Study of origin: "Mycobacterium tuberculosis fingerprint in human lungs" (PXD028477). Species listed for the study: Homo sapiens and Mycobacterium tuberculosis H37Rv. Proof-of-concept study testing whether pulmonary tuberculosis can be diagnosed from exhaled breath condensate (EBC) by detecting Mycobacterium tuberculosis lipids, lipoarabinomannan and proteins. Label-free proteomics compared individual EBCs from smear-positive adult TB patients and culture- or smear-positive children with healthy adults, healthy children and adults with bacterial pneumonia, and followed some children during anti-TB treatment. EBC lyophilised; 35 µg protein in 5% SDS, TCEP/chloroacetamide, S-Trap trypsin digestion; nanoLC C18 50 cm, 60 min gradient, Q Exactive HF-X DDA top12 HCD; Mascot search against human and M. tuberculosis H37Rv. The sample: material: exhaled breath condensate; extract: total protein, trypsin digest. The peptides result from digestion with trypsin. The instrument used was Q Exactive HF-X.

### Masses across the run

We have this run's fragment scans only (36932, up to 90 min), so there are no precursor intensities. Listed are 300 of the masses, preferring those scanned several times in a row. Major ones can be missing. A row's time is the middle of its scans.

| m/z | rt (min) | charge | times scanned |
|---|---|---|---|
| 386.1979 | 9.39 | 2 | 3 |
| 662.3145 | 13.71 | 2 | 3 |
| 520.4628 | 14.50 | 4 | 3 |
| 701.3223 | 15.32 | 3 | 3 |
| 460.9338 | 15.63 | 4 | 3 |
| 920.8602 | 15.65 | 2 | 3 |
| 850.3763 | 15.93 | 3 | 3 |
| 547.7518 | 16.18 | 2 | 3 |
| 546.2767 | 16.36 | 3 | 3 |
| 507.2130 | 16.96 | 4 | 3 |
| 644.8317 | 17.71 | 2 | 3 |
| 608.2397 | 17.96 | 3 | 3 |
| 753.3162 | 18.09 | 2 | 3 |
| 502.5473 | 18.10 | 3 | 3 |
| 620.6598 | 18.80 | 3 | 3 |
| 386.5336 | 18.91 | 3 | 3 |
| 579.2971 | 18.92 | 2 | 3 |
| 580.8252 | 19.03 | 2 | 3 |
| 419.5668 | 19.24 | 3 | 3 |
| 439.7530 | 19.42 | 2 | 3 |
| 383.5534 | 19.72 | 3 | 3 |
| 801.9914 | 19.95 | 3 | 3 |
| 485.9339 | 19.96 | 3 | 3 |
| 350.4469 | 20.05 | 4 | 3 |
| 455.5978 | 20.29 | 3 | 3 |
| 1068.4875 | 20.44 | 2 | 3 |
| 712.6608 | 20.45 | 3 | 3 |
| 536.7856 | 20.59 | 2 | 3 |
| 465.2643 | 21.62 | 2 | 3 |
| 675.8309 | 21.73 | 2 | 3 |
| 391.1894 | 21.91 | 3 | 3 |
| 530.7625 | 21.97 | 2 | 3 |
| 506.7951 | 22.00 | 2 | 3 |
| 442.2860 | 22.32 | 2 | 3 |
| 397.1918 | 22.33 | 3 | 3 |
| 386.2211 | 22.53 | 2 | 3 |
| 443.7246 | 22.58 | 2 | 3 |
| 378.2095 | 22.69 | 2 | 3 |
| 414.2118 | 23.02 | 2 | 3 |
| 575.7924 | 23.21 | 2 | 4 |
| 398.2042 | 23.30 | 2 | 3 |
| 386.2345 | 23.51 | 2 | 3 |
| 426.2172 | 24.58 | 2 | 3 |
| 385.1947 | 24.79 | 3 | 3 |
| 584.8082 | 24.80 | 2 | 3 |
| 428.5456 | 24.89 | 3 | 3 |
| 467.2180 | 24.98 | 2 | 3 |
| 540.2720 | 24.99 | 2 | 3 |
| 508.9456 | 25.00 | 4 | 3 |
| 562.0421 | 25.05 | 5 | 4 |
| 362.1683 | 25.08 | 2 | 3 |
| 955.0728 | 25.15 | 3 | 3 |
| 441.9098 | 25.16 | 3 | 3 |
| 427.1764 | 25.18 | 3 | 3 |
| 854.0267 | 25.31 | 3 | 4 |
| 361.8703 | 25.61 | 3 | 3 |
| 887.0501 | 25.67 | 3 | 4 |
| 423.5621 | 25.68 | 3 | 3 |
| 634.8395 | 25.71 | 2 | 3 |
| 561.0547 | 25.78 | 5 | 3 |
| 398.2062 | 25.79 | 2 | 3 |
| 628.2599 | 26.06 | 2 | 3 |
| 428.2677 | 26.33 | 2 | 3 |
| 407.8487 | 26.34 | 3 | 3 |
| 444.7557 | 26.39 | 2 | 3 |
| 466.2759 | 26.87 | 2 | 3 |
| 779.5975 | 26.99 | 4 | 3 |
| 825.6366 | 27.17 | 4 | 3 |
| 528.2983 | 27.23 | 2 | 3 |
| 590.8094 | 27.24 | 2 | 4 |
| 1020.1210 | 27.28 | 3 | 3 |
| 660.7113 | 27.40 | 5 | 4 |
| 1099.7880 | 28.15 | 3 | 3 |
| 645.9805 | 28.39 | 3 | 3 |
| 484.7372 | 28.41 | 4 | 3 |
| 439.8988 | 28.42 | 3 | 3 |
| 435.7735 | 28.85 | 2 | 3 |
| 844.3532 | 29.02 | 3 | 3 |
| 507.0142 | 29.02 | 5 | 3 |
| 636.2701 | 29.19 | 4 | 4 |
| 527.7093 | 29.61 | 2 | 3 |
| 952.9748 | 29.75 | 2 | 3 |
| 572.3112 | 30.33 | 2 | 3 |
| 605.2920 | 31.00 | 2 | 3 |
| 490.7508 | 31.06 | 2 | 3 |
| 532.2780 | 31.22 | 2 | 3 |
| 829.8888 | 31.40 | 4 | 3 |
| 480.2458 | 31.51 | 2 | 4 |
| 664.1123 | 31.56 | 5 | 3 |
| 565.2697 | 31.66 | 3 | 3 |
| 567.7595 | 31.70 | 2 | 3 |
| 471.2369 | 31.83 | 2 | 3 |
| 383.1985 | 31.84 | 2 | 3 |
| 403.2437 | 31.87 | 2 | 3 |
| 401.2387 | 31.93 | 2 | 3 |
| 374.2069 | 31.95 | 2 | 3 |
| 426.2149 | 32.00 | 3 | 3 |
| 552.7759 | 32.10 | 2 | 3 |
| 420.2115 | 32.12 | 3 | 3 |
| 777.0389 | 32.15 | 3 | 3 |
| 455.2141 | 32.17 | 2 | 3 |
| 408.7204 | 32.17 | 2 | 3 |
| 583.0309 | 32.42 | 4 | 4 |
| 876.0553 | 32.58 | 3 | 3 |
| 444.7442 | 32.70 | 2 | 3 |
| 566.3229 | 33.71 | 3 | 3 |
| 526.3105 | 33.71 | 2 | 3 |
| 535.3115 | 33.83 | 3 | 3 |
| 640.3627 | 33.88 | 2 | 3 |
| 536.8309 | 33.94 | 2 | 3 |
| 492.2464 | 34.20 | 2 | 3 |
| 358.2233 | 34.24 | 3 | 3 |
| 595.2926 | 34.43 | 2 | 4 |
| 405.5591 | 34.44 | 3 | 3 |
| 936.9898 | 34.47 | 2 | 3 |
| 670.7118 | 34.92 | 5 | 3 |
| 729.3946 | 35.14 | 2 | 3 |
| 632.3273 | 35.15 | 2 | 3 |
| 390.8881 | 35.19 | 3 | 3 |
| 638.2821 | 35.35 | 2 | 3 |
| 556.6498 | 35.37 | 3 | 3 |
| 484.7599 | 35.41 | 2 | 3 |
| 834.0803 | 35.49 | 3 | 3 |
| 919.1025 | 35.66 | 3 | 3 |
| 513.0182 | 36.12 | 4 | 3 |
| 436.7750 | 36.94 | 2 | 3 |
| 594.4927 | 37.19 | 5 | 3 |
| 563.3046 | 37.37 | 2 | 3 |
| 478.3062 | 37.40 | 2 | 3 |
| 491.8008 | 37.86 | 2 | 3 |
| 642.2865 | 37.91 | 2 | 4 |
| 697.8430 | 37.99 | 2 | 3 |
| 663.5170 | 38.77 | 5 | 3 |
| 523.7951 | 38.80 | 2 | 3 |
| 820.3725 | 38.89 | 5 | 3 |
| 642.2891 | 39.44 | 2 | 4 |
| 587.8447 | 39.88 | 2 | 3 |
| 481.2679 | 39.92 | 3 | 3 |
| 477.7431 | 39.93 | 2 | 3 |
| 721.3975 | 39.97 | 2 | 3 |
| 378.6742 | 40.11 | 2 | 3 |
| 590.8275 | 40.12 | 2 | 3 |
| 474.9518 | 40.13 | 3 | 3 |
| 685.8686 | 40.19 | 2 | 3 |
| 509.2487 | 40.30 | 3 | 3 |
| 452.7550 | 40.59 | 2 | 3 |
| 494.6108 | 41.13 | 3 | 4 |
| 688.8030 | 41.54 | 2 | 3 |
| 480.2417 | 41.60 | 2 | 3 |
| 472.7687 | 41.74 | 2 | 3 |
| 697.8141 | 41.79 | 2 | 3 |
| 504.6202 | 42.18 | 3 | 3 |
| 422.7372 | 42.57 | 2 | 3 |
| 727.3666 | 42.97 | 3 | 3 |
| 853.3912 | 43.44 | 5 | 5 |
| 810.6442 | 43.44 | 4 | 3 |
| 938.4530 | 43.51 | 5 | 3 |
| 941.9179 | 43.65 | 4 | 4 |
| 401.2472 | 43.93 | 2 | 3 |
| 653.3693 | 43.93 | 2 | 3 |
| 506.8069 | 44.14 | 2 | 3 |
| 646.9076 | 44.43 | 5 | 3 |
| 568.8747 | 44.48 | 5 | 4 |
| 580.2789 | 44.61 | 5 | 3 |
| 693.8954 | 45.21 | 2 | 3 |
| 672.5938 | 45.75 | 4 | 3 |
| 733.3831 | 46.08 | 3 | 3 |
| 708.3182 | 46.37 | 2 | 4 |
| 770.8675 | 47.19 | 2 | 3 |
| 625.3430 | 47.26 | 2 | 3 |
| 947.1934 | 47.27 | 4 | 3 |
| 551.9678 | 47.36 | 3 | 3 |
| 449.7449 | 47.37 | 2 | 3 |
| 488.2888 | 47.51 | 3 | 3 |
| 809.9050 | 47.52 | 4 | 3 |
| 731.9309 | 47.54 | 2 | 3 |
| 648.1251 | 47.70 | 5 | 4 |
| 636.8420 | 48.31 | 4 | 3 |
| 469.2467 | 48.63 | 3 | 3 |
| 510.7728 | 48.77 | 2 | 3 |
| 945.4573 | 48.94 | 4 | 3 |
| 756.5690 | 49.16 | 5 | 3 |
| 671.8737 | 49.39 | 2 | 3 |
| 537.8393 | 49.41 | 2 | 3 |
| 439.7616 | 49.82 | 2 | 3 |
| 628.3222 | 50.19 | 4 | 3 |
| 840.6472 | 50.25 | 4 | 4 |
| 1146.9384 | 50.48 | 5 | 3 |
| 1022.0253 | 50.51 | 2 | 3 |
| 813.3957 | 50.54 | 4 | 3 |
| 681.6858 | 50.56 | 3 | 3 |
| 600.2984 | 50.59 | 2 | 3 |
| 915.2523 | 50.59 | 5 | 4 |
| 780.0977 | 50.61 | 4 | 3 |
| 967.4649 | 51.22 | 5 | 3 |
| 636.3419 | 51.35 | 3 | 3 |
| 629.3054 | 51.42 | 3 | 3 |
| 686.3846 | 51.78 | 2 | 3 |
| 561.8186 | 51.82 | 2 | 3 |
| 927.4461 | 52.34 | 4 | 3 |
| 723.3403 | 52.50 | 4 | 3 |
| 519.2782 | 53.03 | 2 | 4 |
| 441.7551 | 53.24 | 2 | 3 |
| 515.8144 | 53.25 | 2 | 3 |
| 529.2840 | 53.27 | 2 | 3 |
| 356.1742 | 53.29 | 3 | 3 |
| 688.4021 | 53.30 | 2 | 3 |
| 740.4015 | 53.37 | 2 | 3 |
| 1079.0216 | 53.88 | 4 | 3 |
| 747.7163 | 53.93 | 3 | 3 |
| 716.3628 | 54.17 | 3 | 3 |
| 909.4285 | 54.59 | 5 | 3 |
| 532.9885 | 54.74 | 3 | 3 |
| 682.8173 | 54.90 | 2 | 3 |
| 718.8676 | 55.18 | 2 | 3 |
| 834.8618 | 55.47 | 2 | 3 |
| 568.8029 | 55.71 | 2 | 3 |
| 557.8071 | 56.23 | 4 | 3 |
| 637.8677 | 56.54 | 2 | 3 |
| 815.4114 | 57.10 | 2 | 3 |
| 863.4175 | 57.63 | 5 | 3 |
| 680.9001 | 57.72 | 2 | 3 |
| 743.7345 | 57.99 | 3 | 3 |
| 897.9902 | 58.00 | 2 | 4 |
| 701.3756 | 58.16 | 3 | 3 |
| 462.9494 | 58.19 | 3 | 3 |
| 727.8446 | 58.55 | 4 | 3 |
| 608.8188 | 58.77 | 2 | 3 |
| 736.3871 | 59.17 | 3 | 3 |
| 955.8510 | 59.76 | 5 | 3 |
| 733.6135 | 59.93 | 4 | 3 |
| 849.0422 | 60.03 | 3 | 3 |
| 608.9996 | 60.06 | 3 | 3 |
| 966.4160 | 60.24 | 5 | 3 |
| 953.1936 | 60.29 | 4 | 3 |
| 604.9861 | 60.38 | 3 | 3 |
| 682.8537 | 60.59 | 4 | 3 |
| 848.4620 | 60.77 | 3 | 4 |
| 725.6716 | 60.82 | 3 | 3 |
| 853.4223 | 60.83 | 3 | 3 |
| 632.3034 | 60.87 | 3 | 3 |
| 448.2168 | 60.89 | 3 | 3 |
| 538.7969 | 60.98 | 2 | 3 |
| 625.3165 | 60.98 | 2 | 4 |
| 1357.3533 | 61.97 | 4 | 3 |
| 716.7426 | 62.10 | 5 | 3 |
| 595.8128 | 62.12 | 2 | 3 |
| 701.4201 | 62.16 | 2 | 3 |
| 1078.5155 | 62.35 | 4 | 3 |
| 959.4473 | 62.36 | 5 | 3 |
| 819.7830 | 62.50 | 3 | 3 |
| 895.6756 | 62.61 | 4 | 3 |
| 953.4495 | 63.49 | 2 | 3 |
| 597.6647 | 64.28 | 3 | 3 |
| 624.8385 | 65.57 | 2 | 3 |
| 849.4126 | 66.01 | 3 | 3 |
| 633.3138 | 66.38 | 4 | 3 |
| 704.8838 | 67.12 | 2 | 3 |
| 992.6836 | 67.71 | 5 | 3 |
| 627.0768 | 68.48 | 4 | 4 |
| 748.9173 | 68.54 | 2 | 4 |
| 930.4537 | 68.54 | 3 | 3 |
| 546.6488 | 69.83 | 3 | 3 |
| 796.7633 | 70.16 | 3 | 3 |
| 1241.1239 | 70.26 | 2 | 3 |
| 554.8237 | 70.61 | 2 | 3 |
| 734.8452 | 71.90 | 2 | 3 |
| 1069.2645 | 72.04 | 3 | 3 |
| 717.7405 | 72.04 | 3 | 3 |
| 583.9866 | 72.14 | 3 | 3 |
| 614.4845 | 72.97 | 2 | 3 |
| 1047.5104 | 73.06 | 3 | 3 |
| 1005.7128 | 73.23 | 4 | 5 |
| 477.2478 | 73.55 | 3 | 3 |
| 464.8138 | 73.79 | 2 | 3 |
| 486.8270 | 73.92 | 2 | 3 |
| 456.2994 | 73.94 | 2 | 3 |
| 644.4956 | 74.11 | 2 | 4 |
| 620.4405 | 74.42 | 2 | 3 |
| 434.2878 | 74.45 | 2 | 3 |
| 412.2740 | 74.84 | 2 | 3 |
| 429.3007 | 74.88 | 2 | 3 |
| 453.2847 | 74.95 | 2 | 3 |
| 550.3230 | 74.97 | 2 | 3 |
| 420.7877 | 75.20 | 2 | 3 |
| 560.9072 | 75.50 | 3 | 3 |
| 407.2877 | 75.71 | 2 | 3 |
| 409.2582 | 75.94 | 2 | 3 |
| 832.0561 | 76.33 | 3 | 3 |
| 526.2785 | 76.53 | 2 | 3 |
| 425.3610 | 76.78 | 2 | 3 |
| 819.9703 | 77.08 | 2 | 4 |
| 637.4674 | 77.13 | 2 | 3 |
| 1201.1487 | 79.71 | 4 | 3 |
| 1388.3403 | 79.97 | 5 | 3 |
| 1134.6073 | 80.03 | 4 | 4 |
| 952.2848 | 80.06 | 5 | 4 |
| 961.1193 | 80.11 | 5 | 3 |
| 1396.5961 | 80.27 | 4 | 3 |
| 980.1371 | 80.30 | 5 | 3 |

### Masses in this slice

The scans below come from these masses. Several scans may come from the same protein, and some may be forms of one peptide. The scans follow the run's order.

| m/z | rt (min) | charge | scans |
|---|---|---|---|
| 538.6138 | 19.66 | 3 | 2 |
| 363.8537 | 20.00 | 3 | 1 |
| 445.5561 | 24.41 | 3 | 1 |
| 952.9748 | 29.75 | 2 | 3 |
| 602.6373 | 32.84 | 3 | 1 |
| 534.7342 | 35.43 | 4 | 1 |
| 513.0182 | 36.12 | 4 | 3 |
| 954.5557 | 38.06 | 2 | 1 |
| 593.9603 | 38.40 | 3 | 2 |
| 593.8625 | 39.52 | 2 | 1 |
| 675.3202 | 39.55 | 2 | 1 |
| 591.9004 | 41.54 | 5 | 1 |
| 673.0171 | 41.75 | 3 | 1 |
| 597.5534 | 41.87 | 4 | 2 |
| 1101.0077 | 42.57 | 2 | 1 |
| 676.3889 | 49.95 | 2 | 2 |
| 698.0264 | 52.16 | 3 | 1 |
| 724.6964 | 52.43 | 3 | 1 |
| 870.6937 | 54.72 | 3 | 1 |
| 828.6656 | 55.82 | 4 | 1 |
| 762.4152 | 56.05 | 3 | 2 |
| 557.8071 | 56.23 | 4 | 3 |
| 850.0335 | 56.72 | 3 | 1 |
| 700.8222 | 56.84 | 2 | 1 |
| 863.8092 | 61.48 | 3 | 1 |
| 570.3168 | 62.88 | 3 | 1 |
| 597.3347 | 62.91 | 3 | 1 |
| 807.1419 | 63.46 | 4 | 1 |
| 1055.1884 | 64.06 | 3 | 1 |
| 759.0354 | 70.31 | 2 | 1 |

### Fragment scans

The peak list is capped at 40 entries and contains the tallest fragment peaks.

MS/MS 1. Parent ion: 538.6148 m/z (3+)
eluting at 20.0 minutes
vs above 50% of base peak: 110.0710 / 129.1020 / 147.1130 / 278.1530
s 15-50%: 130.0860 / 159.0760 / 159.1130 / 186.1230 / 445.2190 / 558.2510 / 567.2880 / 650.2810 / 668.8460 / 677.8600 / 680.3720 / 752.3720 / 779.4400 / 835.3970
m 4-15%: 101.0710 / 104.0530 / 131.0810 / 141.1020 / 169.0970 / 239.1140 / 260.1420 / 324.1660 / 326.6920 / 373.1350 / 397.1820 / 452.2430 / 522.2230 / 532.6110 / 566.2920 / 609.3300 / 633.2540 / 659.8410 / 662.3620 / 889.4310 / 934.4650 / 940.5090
Rank 1: TGTHGLLVK(+57.02)QEDMK (very likely, 90%)
Explained peaks: y1 at 147.1130, y2 at 278.1530, y4 at 522.2230, y5 at 650.2810, y6 at 835.3970, y7 at 934.4650, y10^2 at 609.3300, y11^2 at 677.8600, y11^3 at 452.2430, b2 at 159.0760, b4 at 397.1820, b6 at 567.2880, b7 at 680.3720, b8 at 779.4400, b12^2 at 668.8460, y1-H2O at 129.1020, y1-NH3 at 130.0860, y2-H2O at 260.1420, y5-NH3 at 633.2540, b7-H2O at 662.3620, b12-H2O^2 at 659.8410, a2 at 131.0810, precursor-H2O^3 at 532.6110, internal TH at 239.1140, internal QED at 373.1350, internal K(+57.02)QED at 558.2510, immonium Q at 101.0710, immonium M at 104.0530, immonium H at 110.0710

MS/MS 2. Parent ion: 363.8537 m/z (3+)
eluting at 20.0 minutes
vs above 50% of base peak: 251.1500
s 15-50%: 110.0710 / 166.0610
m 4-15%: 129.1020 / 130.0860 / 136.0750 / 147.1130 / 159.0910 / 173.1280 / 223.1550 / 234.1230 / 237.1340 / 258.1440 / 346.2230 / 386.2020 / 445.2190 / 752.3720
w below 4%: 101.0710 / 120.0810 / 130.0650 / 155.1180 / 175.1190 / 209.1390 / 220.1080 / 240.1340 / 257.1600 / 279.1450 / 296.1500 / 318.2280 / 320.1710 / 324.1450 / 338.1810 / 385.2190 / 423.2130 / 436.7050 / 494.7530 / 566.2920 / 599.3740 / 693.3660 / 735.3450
Rank 1: none found

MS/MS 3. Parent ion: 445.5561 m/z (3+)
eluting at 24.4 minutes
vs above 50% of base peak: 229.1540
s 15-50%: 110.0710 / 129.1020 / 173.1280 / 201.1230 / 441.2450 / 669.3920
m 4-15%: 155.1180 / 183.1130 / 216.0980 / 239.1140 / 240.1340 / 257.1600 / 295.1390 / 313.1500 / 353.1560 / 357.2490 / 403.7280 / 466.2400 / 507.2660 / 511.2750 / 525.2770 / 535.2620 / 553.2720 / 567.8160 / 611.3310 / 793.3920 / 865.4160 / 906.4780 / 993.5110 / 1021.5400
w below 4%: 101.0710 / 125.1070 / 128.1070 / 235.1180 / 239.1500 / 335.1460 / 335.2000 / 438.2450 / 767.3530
Rank 1: VTAAPQSVC(+119.00)ALR (long shot, 30%)
Explained peaks: y6 at 767.3530, b2 at 201.1230, b2-H2O at 183.1130, a2 at 173.1280, immonium Q at 101.0710

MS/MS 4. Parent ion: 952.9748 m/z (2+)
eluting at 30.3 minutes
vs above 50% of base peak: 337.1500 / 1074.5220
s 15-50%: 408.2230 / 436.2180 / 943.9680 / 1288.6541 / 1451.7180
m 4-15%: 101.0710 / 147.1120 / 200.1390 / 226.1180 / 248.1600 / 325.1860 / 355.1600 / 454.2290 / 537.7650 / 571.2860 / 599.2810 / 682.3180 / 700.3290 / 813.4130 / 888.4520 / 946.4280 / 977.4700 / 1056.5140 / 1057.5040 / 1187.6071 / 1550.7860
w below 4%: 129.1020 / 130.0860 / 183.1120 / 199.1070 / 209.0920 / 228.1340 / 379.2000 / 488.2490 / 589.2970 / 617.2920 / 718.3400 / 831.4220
Rank 1: EPQVYTLPPSREEMTK (near certain, 99%)
Explained peaks: y1 at 147.1120, y2 at 248.1600, y3 at 379.2000, y8 at 977.4700, y9 at 1074.5220, y9^2 at 537.7650, y10 at 1187.6071, y11 at 1288.6541, y12 at 1451.7180, y13 at 1550.7860, y15^2 at 888.4520, b3 at 355.1600, b4 at 454.2290, b5 at 617.2920, b6 at 718.3400, b7 at 831.4220, y1-H2O at 129.1020, y1-NH3 at 130.0860, y9-H2O at 1056.5140, y9-NH3 at 1057.5040, b2-H2O at 209.0920, b3-H2O at 337.1500, b4-H2O at 436.2180, b5-H2O at 599.2810, b6-H2O at 700.3290, b7-H2O at 813.4130, a2 at 199.1070, a5 at 589.2970, precursor-H2O^2 at 943.9680, internal QV-CO at 200.1390, internal PQ at 226.1180, internal QV at 228.1340, internal PQV at 325.1860, internal PQVY at 488.2490, immonium Q at 101.0710

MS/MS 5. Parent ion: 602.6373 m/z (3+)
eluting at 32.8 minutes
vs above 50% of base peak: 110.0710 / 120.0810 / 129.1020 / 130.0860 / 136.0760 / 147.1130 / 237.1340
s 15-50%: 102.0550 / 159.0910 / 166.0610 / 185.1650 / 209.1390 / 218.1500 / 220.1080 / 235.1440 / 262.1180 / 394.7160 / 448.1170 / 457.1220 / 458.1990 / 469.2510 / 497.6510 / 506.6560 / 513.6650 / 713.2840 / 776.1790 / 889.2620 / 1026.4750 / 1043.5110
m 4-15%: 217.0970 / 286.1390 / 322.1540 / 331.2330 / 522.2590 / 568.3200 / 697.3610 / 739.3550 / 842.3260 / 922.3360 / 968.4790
Rank 1: KFNWYVDGVEVHNAK (near certain, 99%)
Explained peaks: y1 at 147.1130, y2 at 218.1500, y4 at 469.2510, y5 at 568.3200, y6 at 697.3610, y9 at 968.4790, b5 at 739.3550, y1-H2O at 129.1020, y1-NH3 at 130.0860, internal VH-CO at 209.1390, internal VH at 237.1340, internal FN at 262.1180, internal GVE at 286.1390, immonium E at 102.0550, immonium H at 110.0710, immonium F at 120.0810, immonium Y at 136.0760, immonium W at 159.0910

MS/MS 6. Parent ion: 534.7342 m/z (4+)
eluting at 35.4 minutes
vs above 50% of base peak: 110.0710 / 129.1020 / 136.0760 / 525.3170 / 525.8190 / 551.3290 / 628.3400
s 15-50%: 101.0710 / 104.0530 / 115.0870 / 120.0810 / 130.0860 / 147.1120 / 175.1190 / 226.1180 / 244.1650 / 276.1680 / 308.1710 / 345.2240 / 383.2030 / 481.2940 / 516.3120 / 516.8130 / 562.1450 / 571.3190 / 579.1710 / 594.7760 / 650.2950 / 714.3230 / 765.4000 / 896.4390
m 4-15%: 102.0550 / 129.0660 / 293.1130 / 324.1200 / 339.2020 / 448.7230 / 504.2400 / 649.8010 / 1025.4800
Rank 1: MC(+119.00)PQLQQYEMHGPEGLR (very likely, 85%)
Explained peaks: y1 at 175.1190, y3 at 345.2240, y5 at 571.3190, y6 at 628.3400, y7 at 765.4000, y7^2 at 383.2030, y8 at 896.4390, y8^2 at 448.7230, y9 at 1025.4800, y10^2 at 594.7760, b4 at 579.1710, y9-H2O^2 at 504.2400, y11-H2O^2 at 649.8010, y11-NH3^2 at 650.2950, y12-NH3^2 at 714.3230, b4-NH3 at 562.1450, internal PQ at 226.1180, internal YE at 293.1130, internal PQL at 339.2020, immonium Q at 101.0710, immonium E at 102.0550, immonium M at 104.0530, immonium H at 110.0710, immonium Y at 136.0760

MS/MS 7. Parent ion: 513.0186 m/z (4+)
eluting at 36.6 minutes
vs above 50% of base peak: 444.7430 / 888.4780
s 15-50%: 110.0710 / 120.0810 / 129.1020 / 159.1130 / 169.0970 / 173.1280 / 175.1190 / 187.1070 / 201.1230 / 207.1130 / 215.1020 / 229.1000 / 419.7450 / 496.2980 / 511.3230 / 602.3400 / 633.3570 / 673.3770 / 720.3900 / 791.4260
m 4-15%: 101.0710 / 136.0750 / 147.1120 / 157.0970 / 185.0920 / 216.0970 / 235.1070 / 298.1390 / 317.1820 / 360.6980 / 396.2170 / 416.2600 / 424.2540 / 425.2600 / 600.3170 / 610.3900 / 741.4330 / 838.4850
Rank 1: VDLSFSPSQSLPASHAHLR (very likely, 90%)
Explained peaks: y1 at 175.1190, y3 at 425.2600, y4 at 496.2980, y5 at 633.3570, y5^2 at 317.1820, y6 at 720.3900, y6^2 at 360.6980, y7 at 791.4260, y7^2 at 396.2170, y8 at 888.4780, y8^2 at 444.7430, b2 at 215.1020, y11-NH3^2 at 600.3170, a2 at 187.1070, internal SP-CO at 157.0970, internal PA at 169.0970, internal LS-CO at 173.1280, internal SP at 185.0920, internal LS at 201.1230, internal SF-CO at 207.1130, internal SQ at 216.0970, internal SF at 235.1070, immonium Q at 101.0710, immonium H at 110.0710, immonium F at 120.0810

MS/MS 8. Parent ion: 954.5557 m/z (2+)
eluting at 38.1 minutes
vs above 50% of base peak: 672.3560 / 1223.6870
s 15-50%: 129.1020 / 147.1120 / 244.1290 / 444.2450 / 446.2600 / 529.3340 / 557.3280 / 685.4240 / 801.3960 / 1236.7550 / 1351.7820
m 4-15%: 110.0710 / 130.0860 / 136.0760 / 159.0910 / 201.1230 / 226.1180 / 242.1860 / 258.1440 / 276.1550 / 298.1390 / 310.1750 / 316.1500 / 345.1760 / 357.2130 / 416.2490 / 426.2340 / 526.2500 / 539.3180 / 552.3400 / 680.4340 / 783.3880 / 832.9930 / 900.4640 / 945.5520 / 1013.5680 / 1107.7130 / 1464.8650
Rank 1: KDTVIKPLLVEPEGLEK (near certain, 99%)
Explained peaks: y1 at 147.1120, y2 at 276.1550, y4 at 446.2600, y6 at 672.3560, y7 at 801.3960, y8 at 900.4640, y11 at 1223.6870, y12 at 1351.7820, y13 at 1464.8650, y15^2 at 832.9930, b2 at 244.1290, b3 at 345.1760, b4 at 444.2450, b5 at 557.3280, b6 at 685.4240, b10 at 1107.7130, b11 at 1236.7550, y1-H2O at 129.1020, y1-NH3 at 130.0860, y2-H2O at 258.1440, y7-H2O at 783.3880, b2-H2O at 226.1180, b4-H2O at 426.2340, b5-H2O at 539.3180, a4 at 416.2490, a5 at 529.3340, precursor-H2O^2 at 945.5520, internal TV at 201.1230, internal IK at 242.1860, internal DTV-H2O at 298.1390, internal DTV at 316.1500, internal PEGLE at 526.2500, internal PLLVE at 552.3400

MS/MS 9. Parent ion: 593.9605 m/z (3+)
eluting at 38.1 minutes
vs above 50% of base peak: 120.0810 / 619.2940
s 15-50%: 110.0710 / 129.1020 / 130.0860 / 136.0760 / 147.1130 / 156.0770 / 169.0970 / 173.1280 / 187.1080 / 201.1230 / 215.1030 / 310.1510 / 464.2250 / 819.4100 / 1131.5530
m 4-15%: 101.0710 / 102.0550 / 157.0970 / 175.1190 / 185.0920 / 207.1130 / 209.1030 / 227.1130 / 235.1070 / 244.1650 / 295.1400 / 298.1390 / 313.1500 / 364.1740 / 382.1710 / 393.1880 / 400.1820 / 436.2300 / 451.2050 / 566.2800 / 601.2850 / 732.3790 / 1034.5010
Against scan 7, the neutral mass is about 269.19 Da lighter. Recurring here: that scan's b2. Shifted by that mass: that scan's y3 to 156.0770 (y1 here), y4 to 227.1130 (y2 here), y5 to 364.1740 (y3 here), y6 to 451.2050 (y4 here), y8 to 619.2940 (y6 here).
Rank 1: VDLSFSPSQSLPASHAH (near certain, 99%)
Explained peaks: y1 at 156.0770, y2 at 227.1130, y3 at 364.1740, y4 at 451.2050, y6 at 619.2940, y6^2 at 310.1510, y7 at 732.3790, y8 at 819.4100, y10 at 1034.5010, y11 at 1131.5530, y11^2 at 566.2800, b2 at 215.1030, y2-H2O at 209.1030, y6-H2O at 601.2850, a2 at 187.1080, internal SP-CO at 157.0970, internal PA at 169.0970, internal LS-CO at 173.1280, internal SP at 185.0920, internal LS at 201.1230, internal SF-CO at 207.1130, internal SF at 235.1070, internal PSQ-H2O at 295.1400, internal PSQ at 313.1500, internal PASH at 393.1880, internal SPSQ at 400.1820, internal PASHA at 464.2250, immonium Q at 101.0710, immonium H at 110.0710, immonium F at 120.0810

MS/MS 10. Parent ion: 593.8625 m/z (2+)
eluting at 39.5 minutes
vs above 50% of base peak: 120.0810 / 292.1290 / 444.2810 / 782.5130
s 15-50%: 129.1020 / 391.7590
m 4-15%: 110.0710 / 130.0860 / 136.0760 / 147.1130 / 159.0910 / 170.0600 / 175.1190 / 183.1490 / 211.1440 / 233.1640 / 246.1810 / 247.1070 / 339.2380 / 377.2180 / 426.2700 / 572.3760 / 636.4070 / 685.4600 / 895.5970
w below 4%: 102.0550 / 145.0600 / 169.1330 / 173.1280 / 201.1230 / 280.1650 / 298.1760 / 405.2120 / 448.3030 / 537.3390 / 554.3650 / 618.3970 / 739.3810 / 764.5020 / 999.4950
Rank 1: SGFIPLKPTVK (near certain, 99%)
Explained peaks: y1 at 147.1130, y2 at 246.1810, y4 at 444.2810, y5 at 572.3760, y6 at 685.4600, y7 at 782.5130, y7^2 at 391.7590, y8 at 895.5970, y8^2 at 448.3030, b2 at 145.0600, b3 at 292.1290, b4 at 405.2120, y1-H2O at 129.1020, y1-NH3 at 130.0860, y4-H2O at 426.2700, y5-H2O at 554.3650, y7-H2O at 764.5020, a4 at 377.2180, internal TV-CO at 173.1280, internal IP-CO at 183.1490, internal TV at 201.1230, internal IP at 211.1440, internal PTV-H2O at 280.1650, internal PTV at 298.1760, internal PLK at 339.2380, internal PLKPT at 537.3390, internal PLKPTV at 636.4070, immonium F at 120.0810

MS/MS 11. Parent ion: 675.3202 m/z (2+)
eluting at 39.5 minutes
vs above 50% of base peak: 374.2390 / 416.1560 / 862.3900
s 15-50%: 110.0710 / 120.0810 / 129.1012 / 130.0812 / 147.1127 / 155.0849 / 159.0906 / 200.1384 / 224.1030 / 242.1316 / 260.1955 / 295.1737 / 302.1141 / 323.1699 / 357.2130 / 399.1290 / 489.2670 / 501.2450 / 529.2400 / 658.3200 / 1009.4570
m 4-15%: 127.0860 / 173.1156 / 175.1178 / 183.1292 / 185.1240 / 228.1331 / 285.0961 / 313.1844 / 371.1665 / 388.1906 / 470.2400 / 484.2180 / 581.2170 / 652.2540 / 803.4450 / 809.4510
Rank 1: GPSVFPLAPC(+119.00)SR (toss-up, 40%)
Explained peaks: y1 at 175.1178, y4 at 581.2170, y5 at 652.2540, y7 at 862.3900, y8 at 1009.4570, b3-H2O at 224.1030, b4-H2O at 323.1699, b5-H2O at 470.2400, a2 at 127.0860, immonium F at 120.0810

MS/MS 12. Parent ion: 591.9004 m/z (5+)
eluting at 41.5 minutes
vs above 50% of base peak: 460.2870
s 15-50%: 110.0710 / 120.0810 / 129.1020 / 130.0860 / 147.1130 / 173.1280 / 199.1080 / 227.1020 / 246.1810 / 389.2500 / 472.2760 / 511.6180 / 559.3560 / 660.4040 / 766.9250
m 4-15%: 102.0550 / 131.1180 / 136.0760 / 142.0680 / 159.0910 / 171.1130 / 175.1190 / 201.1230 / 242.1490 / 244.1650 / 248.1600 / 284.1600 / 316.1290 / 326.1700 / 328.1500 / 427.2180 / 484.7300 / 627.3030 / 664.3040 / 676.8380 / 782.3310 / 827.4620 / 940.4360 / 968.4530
Rank 1: DTLMISRTPEVTC(+57.02)VVVDVSHEDPEVK (toss-up, 60%)
Explained peaks: y1 at 147.1130, y2 at 246.1810, y4 at 472.2760, y8 at 940.4360, y11^2 at 627.3030, y12^2 at 676.8380, y1-H2O at 129.1020, y1-NH3 at 130.0860, internal PEV at 326.1700, internal TPE at 328.1500, internal TPEV at 427.2180, immonium E at 102.0550, immonium H at 110.0710

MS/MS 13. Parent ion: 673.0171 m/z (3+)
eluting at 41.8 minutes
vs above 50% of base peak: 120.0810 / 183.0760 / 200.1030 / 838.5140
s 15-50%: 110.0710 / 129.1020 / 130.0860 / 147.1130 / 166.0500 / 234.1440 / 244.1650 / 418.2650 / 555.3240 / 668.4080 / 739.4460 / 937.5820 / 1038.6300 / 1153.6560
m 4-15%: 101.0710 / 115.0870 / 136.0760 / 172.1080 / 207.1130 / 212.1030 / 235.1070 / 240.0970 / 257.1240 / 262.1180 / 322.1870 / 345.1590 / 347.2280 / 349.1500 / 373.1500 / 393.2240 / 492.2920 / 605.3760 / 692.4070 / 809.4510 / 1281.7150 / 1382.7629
Rank 1: AQGGFSSTQDTVVALHALSK (near certain, 99%)
Explained peaks: y1 at 147.1130, y2 at 234.1440, y3 at 347.2280, y4 at 418.2650, y5 at 555.3240, y6 at 668.4080, y7 at 739.4460, y8 at 838.5140, y9 at 937.5820, y10 at 1038.6300, y11 at 1153.6560, y12 at 1281.7150, y13 at 1382.7629, b2 at 200.1030, b3 at 257.1240, y1-H2O at 129.1020, y1-NH3 at 130.0860, b2-NH3 at 183.0760, b3-NH3 at 240.0970, a2 at 172.1080, internal FS-CO at 207.1130, internal FS at 235.1070, internal GGF at 262.1180, internal ALH at 322.1870, internal GGFS at 349.1500, internal ALHA at 393.2240, immonium Q at 101.0710, immonium H at 110.0710, immonium F at 120.0810

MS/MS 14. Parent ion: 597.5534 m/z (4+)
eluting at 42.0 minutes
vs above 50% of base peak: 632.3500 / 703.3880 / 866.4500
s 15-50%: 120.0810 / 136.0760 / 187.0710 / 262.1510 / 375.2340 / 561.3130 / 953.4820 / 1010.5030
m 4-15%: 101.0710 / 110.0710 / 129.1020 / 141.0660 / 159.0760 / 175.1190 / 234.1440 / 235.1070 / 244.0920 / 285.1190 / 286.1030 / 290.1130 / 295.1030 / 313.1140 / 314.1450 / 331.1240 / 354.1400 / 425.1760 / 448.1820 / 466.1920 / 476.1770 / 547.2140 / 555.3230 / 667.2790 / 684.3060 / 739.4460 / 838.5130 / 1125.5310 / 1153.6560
Against scan 13, the neutral mass is about 370.16 Da heavier. Shared peaks include that scan's y2, y5, y7, y8 and y11.
Rank 1: QQNAQGGFSSTQDTVVALHALSK (very likely, 90%)
Explained peaks: y2 at 234.1440, y5 at 555.3230, y7 at 739.4460, y8 at 838.5130, y11 at 1153.6560, b7 at 684.3060, y1-H2O at 129.1020, y12-H2O^2 at 632.3500, b3-NH3 at 354.1400, b4-NH3 at 425.1760, b7-NH3 at 667.2790, a1 at 101.0710, internal QNA at 314.1450, immonium H at 110.0710, immonium F at 120.0810

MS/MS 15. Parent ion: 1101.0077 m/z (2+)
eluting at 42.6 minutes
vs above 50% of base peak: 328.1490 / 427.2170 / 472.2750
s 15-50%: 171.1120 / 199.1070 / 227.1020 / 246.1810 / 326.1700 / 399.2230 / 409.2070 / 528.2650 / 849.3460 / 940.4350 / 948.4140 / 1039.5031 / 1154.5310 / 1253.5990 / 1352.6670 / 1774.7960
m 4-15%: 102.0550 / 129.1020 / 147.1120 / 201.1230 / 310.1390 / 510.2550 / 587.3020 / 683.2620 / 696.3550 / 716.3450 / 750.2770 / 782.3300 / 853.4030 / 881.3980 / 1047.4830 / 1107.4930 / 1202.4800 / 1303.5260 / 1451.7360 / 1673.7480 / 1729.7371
Rank 1: TPEVTC(+119.00)VVVDVSHEDPEVK (very likely, 90%)
Explained peaks: y1 at 147.1120, y2 at 246.1810, y4 at 472.2750, y5 at 587.3020, y6 at 716.3450, y7 at 853.4030, y8 at 940.4350, y9 at 1039.5031, y10 at 1154.5310, y11 at 1253.5990, y12 at 1352.6670, y13 at 1451.7360, y14 at 1673.7480, y15 at 1774.7960, b2 at 199.1070, b3 at 328.1490, b4 at 427.2170, b5 at 528.2650, b6 at 750.2770, b7 at 849.3460, b8 at 948.4140, b9 at 1047.4830, b15 at 1729.7371, y1-H2O at 129.1020, b3-H2O at 310.1390, b4-H2O at 409.2070, b5-H2O at 510.2550, a2 at 171.1120, a4 at 399.2230, internal VT at 201.1230, internal PE at 227.1020, internal PEV at 326.1700, immonium E at 102.0550

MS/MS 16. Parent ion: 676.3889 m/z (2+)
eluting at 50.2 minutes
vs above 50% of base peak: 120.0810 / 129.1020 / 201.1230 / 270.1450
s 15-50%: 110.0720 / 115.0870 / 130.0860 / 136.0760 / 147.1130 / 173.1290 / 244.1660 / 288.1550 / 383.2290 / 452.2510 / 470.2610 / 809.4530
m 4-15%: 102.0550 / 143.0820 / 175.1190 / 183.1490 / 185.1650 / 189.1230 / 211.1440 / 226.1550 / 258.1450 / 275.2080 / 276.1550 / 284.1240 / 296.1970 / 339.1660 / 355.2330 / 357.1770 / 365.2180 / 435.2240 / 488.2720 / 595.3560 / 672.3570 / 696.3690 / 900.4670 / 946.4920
Compared with scan 8, this peptide measures about 556.33 Da lighter. Recurring here: that scan's y1, y2, y6 and y8.
Rank 1: KPLLVEPEGLEK (likely, 80%)
Explained peaks: y1 at 147.1130, y2 at 276.1550, y6 at 672.3570, y8 at 900.4670, b2 at 226.1550, y1-H2O at 129.1020, y1-NH3 at 130.0860, y2-H2O at 258.1450, immonium E at 102.0550

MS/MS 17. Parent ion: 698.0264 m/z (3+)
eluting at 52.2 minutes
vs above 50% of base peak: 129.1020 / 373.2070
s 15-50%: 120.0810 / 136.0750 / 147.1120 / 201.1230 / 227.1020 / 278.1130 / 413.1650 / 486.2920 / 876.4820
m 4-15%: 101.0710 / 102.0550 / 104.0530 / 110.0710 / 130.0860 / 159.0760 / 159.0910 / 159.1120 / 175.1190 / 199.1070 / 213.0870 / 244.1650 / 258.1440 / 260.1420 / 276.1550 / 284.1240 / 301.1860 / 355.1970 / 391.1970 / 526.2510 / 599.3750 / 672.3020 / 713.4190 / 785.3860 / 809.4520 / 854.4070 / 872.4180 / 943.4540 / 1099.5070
Rank 1: MKPDAELSASSVYNLLPEK (near certain, 99%)
Explained peaks: y1 at 147.1120, y2 at 276.1550, y3 at 373.2070, y4 at 486.2920, y5 at 599.3750, y6 at 713.4190, y7 at 876.4820, b2 at 260.1420, b6 at 672.3020, b7 at 785.3860, b8 at 872.4180, b9 at 943.4540, y1-H2O at 129.1020, y1-NH3 at 130.0860, y2-H2O at 258.1440, y3-H2O at 355.1970, b8-H2O at 854.4070, b11-H2O at 1099.5070, internal SA at 159.0760, internal PE-CO at 199.1070, internal LS at 201.1230, internal PD at 213.0870, internal PE at 227.1020, internal YN at 278.1130, internal PDA at 284.1240, internal YNL at 391.1970, internal PDAE at 413.1650, internal PDAEL at 526.2510, immonium E at 102.0550, immonium M at 104.0530, immonium Y at 136.0750

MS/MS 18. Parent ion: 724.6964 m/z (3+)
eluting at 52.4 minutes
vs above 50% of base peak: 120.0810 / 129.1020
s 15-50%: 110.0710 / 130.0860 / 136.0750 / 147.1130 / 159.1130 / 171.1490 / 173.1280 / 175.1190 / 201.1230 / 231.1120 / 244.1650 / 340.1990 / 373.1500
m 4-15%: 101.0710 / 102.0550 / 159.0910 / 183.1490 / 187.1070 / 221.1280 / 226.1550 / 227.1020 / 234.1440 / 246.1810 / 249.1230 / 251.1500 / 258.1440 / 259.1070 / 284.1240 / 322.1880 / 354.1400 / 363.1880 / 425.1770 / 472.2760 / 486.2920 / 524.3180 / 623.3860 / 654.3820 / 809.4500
Compared with scan 14, this peptide measures about 215.12 Da lighter. Moved by the same mass: scan 14's y5 to 340.1990 (y3 here), y7 to 524.3180 (y5 here), y8 to 623.3860 (y6 here).
Rank 1: QQNAQGGFSSTQDTVVALHAL (toss-up, 60%)
Explained peaks: y3 at 340.1990, y5 at 524.3180, y6 at 623.3860, y3-H2O at 322.1880, b3-NH3 at 354.1400, b4-NH3 at 425.1770, a1 at 101.0710, immonium H at 110.0710, immonium F at 120.0810

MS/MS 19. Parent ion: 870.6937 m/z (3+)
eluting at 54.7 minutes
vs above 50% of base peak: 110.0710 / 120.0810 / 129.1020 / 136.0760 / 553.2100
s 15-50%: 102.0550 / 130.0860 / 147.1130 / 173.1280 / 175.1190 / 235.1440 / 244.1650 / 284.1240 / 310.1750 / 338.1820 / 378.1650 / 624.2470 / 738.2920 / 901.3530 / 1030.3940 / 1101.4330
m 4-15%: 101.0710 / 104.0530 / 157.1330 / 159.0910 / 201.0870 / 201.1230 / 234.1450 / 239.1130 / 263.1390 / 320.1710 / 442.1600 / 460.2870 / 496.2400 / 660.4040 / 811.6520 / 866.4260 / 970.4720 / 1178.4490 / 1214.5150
Rank 1: VYDYYETDEFAIAEYNAPC(+119.00)SK (very likely, 90%)
Explained peaks: y1 at 147.1130, y2 at 234.1450, y4 at 553.2100, y5 at 624.2470, y6 at 738.2920, y7 at 901.3530, y8 at 1030.3940, y9 at 1101.4330, y10 at 1214.5150, b2 at 263.1390, b3 at 378.1650, b9 at 1178.4490, y1-H2O at 129.1020, y1-NH3 at 130.0860, a2 at 235.1440, internal AE at 201.0870, internal YDY at 442.1600, immonium E at 102.0550, immonium F at 120.0810, immonium Y at 136.0760

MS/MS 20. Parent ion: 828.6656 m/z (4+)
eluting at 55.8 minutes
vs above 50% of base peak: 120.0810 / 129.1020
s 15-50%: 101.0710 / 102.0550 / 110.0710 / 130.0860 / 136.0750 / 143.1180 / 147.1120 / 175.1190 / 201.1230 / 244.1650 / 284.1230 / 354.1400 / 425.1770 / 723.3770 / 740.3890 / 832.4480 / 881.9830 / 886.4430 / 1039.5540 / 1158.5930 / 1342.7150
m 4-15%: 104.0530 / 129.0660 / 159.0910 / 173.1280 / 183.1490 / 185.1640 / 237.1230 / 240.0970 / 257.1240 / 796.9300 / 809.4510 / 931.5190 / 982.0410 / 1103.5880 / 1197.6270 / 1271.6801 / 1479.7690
Rank 1: QQNAQGGFSSTQDTVVALHALSK(+57.02)YGAATFTR (likely, 75%)
Explained peaks: y1 at 175.1190, y7 at 723.3770, y8 at 886.4430, y10 at 1158.5930, y11 at 1271.6801, y12 at 1342.7150, y13 at 1479.7690, y13^2 at 740.3890, y14^2 at 796.9300, y15^2 at 832.4480, y16^2 at 881.9830, y17^2 at 931.5190, y18^2 at 982.0410, y19^2 at 1039.5540, y20^2 at 1103.5880, y22^2 at 1197.6270, b2 at 257.1240, b2-NH3 at 240.0970, b3-NH3 at 354.1400, b4-NH3 at 425.1770, a1 at 101.0710, internal GA at 129.0660, internal TV-CO at 173.1280, internal TV at 201.1230, immonium H at 110.0710, immonium F at 120.0810, immonium Y at 136.0750

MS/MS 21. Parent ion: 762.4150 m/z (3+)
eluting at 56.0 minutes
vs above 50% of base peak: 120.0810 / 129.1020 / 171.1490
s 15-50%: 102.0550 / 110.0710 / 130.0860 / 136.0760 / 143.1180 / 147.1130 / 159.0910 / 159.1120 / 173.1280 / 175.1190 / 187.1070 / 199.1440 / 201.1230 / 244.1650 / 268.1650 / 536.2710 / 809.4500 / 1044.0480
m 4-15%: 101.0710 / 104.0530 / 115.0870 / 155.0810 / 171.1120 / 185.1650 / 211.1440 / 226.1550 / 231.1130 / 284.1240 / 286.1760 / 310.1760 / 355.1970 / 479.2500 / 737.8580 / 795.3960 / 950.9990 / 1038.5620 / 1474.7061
Rank 1: VVSVLTVLHQDWLNGK(+57.02)EYK (long shot, 35%)
Explained peaks: y1 at 147.1130, y2 at 310.1760, y6 at 795.3960, y11 at 1474.7061, y11^2 at 737.8580, y15^2 at 950.9990, y17^2 at 1044.0480, b2 at 199.1440, b3 at 286.1760, y1-H2O at 129.1020, y1-NH3 at 130.0860, b3-H2O at 268.1650, a2 at 171.1490, internal VS-CO at 159.1120, internal TV-CO at 173.1280, internal VS at 187.1070, internal TV at 201.1230, immonium Q at 101.0710, immonium E at 102.0550, immonium H at 110.0710, immonium Y at 136.0760, immonium W at 159.0910

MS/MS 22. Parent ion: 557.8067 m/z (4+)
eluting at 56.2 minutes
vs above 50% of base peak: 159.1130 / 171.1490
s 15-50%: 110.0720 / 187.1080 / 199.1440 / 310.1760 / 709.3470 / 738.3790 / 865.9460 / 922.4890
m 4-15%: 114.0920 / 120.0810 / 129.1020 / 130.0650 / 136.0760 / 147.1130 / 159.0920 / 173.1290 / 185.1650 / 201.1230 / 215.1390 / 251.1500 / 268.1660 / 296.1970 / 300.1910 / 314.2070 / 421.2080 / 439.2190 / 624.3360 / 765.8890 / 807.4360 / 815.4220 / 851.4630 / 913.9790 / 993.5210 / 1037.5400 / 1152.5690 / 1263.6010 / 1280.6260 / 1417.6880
Rank 1: VVSVLTVLHQDWLNGKEYK (near certain, 99%)
Explained peaks: y1 at 147.1130, y2 at 310.1760, y3 at 439.2190, y5 at 624.3360, y6 at 738.3790, y7 at 851.4630, y8 at 1037.5400, y9 at 1152.5690, y10 at 1280.6260, y11 at 1417.6880, y11^2 at 709.3470, y12^2 at 765.8890, y13^2 at 815.4220, y14^2 at 865.9460, y15^2 at 922.4890, b2 at 199.1440, y1-H2O at 129.1020, y3-H2O at 421.2080, y10-NH3 at 1263.6010, y15-NH3^2 at 913.9790, b3-H2O at 268.1660, a2 at 171.1490, internal VS-CO at 159.1130, internal TV-CO at 173.1290, internal VS at 187.1080, internal TV at 201.1230, internal LT at 215.1390, internal LH at 251.1500, internal VLT-H2O at 296.1970, internal SVL at 300.1910, internal VLT at 314.2070, immonium H at 110.0720, immonium Y at 136.0760, immonium W at 159.0920

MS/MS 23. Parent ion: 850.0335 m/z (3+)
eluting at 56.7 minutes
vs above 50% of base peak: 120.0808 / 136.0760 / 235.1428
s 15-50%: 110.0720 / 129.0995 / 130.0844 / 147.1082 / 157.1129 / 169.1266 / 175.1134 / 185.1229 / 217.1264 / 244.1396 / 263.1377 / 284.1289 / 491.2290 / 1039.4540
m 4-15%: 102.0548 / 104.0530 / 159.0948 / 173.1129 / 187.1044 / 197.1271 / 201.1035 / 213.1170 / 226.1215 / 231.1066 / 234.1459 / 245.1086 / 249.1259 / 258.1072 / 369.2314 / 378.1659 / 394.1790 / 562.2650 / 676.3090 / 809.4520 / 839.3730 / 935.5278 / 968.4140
Relative to scan 19, the neutral mass is about 61.98 Da lighter. Recurring here: scan 19's b2, b3 and y2. Moved by the same mass: scan 19's y4 to 491.2290, y5 to 562.2650, y6 to 676.3090, y7 to 839.3730, y8 to 968.4140.
Rank 1: VYDYYETDEFAIAEYNAPC(+57.02)SK (near certain, 99%)
Explained peaks: y2 at 234.1459, y3 at 394.1790, y4 at 491.2290, y5 at 562.2650, y6 at 676.3090, y7 at 839.3730, y8 at 968.4140, y9 at 1039.4540, b2 at 263.1377, b3 at 378.1659, y1-NH3 at 130.0844, a2 at 235.1428, immonium E at 102.0548, immonium F at 120.0808, immonium Y at 136.0760

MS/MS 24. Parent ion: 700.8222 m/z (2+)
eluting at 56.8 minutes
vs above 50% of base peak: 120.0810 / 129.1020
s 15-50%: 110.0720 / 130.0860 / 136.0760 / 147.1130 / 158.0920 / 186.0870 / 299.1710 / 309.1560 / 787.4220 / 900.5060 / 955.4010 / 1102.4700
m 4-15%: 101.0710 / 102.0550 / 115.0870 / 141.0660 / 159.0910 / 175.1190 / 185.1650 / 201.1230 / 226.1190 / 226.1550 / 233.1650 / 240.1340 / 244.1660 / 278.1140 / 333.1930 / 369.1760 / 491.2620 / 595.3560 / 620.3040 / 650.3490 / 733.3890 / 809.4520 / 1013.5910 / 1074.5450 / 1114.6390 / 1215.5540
Rank 1: NALFC(+119.00)LESAWK (very likely, 90%)
Explained peaks: y1 at 147.1130, y2 at 333.1930, y4 at 491.2620, y5 at 620.3040, y6 at 733.3890, y7 at 955.4010, y8 at 1102.4700, y9 at 1215.5540, b2 at 186.0870, b3 at 299.1710, y1-H2O at 129.1020, y1-NH3 at 130.0860, a2 at 158.0920, immonium E at 102.0550, immonium F at 120.0810, immonium W at 159.0910

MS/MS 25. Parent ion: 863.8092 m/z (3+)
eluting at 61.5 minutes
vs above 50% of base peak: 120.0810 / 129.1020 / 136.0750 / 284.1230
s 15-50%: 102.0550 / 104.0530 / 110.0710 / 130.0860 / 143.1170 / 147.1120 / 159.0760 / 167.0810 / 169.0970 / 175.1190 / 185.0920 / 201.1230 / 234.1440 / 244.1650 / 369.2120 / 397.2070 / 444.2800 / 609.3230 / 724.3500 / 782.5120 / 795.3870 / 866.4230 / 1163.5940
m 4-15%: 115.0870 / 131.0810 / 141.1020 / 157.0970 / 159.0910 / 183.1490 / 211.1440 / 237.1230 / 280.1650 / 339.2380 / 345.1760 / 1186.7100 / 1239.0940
Rank 1: SASNMAIVDVK(+57.02)MVSGFIPLKPTVK (long shot, 30%)
Explained peaks: y1 at 147.1120, y4 at 444.2800, y7 at 782.5120, y11 at 1186.7100, b2 at 159.0760, y1-H2O at 129.1020, y1-NH3 at 130.0860, a2 at 131.0810, internal PLK at 339.2380, immonium M at 104.0530, immonium F at 120.0810

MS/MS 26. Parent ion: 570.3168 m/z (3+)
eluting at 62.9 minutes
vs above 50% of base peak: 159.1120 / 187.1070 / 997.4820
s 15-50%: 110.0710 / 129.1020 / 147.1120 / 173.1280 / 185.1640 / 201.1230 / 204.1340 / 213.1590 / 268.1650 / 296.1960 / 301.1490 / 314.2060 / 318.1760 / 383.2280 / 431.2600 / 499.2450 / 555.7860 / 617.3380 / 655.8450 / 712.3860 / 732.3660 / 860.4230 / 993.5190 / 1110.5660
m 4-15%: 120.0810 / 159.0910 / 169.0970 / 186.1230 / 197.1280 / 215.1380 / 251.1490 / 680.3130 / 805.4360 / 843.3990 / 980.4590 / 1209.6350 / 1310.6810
Rank 1: VSVLTVLHQDWLNGK (near certain, 99%)
Explained peaks: y1 at 147.1120, y2 at 204.1340, y3 at 318.1760, y4 at 431.2600, y5 at 617.3380, y6 at 732.3660, y7 at 860.4230, y8 at 997.4820, y8^2 at 499.2450, y9 at 1110.5660, y9^2 at 555.7860, y10 at 1209.6350, y11 at 1310.6810, y11^2 at 655.8450, y12^2 at 712.3860, y14^2 at 805.4360, b2 at 187.1070, y1-H2O at 129.1020, y2-H2O at 186.1230, y3-NH3 at 301.1490, y7-NH3 at 843.3990, y8-NH3 at 980.4590, b2-H2O at 169.0970, b3-H2O at 268.1650, a2 at 159.1120, internal TV-CO at 173.1280, internal VL-CO at 185.1640, internal LT-H2O at 197.1280, internal TV at 201.1230, internal VL at 213.1590, internal LT at 215.1380, internal LH at 251.1490, internal VLT-H2O at 296.1960, internal VLT at 314.2060, immonium H at 110.0710, immonium W at 159.0910

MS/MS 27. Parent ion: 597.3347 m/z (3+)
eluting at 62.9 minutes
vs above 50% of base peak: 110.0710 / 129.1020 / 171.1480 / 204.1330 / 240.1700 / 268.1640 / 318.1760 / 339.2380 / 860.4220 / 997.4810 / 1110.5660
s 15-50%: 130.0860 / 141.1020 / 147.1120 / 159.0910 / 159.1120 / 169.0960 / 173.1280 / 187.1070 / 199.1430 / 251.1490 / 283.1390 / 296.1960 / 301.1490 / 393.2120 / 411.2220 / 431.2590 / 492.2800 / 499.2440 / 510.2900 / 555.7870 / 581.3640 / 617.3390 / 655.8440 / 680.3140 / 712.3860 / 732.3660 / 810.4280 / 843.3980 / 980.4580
Compared with scan 26, the neutral mass is about 81.05 Da heavier. Recurring here: that scan's y6, y7, y8, y8^2, y9, y9^2, y11^2 and y12^2. Shifted by that mass: scan 26's b2 to 268.1640 (b3 here).
Rank 1: VVS(-18.01)VLTVLHQDWLNGK (very likely, 85%)
Explained peaks: y1 at 147.1120, y2 at 204.1330, y3 at 318.1760, y4 at 431.2590, y5 at 617.3390, y6 at 732.3660, y7 at 860.4220, y8 at 997.4810, y8^2 at 499.2440, y9 at 1110.5660, y9^2 at 555.7870, y11^2 at 655.8440, y12^2 at 712.3860, b2 at 199.1430, b3 at 268.1640, b6 at 581.3640, y1-H2O at 129.1020, y1-NH3 at 130.0860, y2-NH3 at 187.1070, y3-NH3 at 301.1490, y7-NH3 at 843.3980, y8-NH3 at 980.4580, a2 at 171.1480, a3 at 240.1700, internal VS(-18.01)-CO at 141.1020, internal VS(-18.01) at 169.0960, internal LH at 251.1490, immonium H at 110.0710, immonium W at 159.0910

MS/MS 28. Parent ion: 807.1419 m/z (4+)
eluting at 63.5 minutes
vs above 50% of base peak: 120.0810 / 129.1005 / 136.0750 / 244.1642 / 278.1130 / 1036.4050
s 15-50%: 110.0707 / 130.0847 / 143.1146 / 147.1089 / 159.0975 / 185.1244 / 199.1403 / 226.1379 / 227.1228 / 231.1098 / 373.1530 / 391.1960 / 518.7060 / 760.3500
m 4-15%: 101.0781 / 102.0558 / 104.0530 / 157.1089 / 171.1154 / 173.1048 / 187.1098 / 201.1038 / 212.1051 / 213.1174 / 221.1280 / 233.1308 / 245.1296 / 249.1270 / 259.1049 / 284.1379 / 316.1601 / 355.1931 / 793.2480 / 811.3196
Rank 1: YNILPEKEEFPFALGVQTLPQTC(+119.00)DEPK (long shot, 35%)
Explained peaks: y2 at 244.1642, y3^2 at 187.1098, y8 at 1036.4050, y8^2 at 518.7060, b2 at 278.1130, b3 at 391.1960, y1-H2O at 129.1005, y1-NH3 at 130.0847, y3-H2O at 355.1931, internal FP at 245.1296, internal PEKEEF at 760.3500, internal PQTC(+119.00)DE at 793.2480, immonium E at 102.0558, immonium F at 120.0810, immonium Y at 136.0750

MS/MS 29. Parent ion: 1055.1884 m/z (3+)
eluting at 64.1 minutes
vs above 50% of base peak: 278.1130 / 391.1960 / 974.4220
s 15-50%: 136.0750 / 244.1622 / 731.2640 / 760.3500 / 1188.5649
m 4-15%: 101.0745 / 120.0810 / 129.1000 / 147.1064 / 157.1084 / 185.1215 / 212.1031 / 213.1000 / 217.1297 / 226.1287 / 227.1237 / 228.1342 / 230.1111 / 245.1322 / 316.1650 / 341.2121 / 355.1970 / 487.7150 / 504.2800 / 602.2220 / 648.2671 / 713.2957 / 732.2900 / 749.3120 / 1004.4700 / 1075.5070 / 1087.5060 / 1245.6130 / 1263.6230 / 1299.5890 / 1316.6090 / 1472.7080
Rank 1: YNILPEKEEFPFALGVQTLPQTC(+57.02)DEPK (very likely, 90%)
Explained peaks: y2 at 244.1622, y5 at 648.2671, y6 at 749.3120, y8 at 974.4220, y8^2 at 487.7150, y9 at 1087.5060, y10 at 1188.5649, y11 at 1316.6090, y13 at 1472.7080, b2 at 278.1130, b3 at 391.1960, b4 at 504.2800, b10 at 1263.6230, y3-H2O at 355.1970, y6-NH3 at 732.2900, y11-NH3 at 1299.5890, b10-H2O at 1245.6130, internal QT-H2O at 212.1031, internal NI at 228.1342, internal QT at 230.1111, internal PFA at 316.1650, internal PQTC(+57.02)D at 602.2220, internal PQTC(+57.02)DE at 731.2640, internal PEKEEF at 760.3500, immonium F at 120.0810, immonium Y at 136.0750

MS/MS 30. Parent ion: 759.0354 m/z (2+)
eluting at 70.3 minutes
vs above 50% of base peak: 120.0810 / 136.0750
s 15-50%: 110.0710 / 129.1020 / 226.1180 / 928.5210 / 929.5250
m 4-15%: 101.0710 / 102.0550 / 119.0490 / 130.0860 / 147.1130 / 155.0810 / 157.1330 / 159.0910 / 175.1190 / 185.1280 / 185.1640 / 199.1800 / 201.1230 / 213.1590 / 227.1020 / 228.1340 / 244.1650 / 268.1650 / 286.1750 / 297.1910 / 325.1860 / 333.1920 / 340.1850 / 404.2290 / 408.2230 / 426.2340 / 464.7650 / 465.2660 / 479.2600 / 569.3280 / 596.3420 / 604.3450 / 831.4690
Rank 1: unknown

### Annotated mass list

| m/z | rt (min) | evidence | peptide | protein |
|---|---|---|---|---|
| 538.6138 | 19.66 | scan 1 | TGTHGLLVK(+57.02)QEDMK | A2M |
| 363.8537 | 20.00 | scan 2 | not assigned | - |
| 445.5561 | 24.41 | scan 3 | VTAAPQSVC(+119.00)ALR (only a guess) | A2M, if the peptide is right |
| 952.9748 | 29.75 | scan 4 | EPQVYTLPPSREEMTK | IGHG2 (or a close relative) |
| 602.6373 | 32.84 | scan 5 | KFNWYVDGVEVHNAK | Immunoglobulin gamma-1 heavy chain (P0DOX5) (or a close relative) |
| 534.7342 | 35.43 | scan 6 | MC(+119.00)PQLQQYEMHGPEGLR | A2M |
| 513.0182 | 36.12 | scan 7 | VDLSFSPSQSLPASHAHLR | A2M |
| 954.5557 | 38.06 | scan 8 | KDTVIKPLLVEPEGLEK | A2M |
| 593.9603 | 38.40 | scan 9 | VDLSFSPSQSLPASHAH | A2M |
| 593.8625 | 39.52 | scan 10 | SGFIPLKPTVK | A2M (or a close relative) |
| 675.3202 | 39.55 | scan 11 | GPSVFPLAPC(+119.00)SR (only a guess) | IGHG2 (or a close relative), if the peptide is right |
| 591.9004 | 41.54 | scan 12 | DTLMISRTPEVTC(+57.02)VVVDVSHEDPEVK (uncertain) | Immunoglobulin gamma-1 heavy chain (P0DOX5) (or a close relative), if the peptide is right |
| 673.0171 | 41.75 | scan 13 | AQGGFSSTQDTVVALHALSK | A2M |
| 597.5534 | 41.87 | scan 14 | QQNAQGGFSSTQDTVVALHALSK | A2M |
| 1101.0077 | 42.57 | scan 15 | TPEVTC(+119.00)VVVDVSHEDPEVK | Immunoglobulin gamma-1 heavy chain (P0DOX5) (or a close relative) |
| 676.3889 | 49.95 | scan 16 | KPLLVEPEGLEK (uncertain) | A2M, if the peptide is right |
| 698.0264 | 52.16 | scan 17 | MKPDAELSASSVYNLLPEK | A2M |
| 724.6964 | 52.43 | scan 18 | QQNAQGGFSSTQDTVVALHAL (uncertain) | A2M (or a close relative), if the peptide is right |
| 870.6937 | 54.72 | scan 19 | VYDYYETDEFAIAEYNAPC(+119.00)SK | A2M |
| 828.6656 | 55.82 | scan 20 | QQNAQGGFSSTQDTVVALHALSK(+57.02)YGAATFTR (uncertain) | A2M, if the peptide is right |
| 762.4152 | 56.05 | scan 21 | VVSVLTVLHQDWLNGK(+57.02)EYK (only a guess) | Immunoglobulin gamma-1 heavy chain (P0DOX5) (or a close relative), if the peptide is right |
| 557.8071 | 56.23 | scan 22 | VVSVLTVLHQDWLNGKEYK | Immunoglobulin gamma-1 heavy chain (P0DOX5) (or a close relative) |
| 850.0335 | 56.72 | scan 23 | VYDYYETDEFAIAEYNAPC(+57.02)SK | A2M |
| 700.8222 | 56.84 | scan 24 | NALFC(+119.00)LESAWK | A2M |
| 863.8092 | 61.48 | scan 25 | SASNMAIVDVK(+57.02)MVSGFIPLKPTVK (only a guess) | A2M, if the peptide is right |
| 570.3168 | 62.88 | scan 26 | VSVLTVLHQDWLNGK | Immunoglobulin gamma-1 heavy chain (P0DOX5) (or a close relative) |
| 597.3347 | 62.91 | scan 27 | VVS(-18.01)VLTVLHQDWLNGK | Immunoglobulin gamma-1 heavy chain (P0DOX5) (or a close relative) |
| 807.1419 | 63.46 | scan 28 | YNILPEKEEFPFALGVQTLPQTC(+119.00)DEPK (only a guess) | A2M, if the peptide is right |
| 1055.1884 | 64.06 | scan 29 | YNILPEKEEFPFALGVQTLPQTC(+57.02)DEPK | A2M |
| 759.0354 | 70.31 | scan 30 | not assigned | - |

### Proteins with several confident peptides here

- Scans 1, 6, 7, 8, 9, 10, 13, 14, 17, 19, 23, 24 and 29: 12 peptides of Alpha-2-macroglobulin (A2M, P01023). These scans cover residues 508-521, 568-586, 607-625, 688-704, 896-912, 1123-1133, 1241-1263, 1330-1356, 1387-1397 and 1449-1469 of its 1474 residues. 1 of the peptides could also come from a close relative. Scans 3, 16, 18, 20, 25 and 28 may belong here too.
- Scans 5, 15, 22, 26 and 27: 5 peptides of Immunoglobulin gamma-1 heavy chain (P0DOX5). These scans cover residues 258-290 and 304-322 of its 449 residues. Each could also come from a close relative. Scans 12 and 21 may belong here too.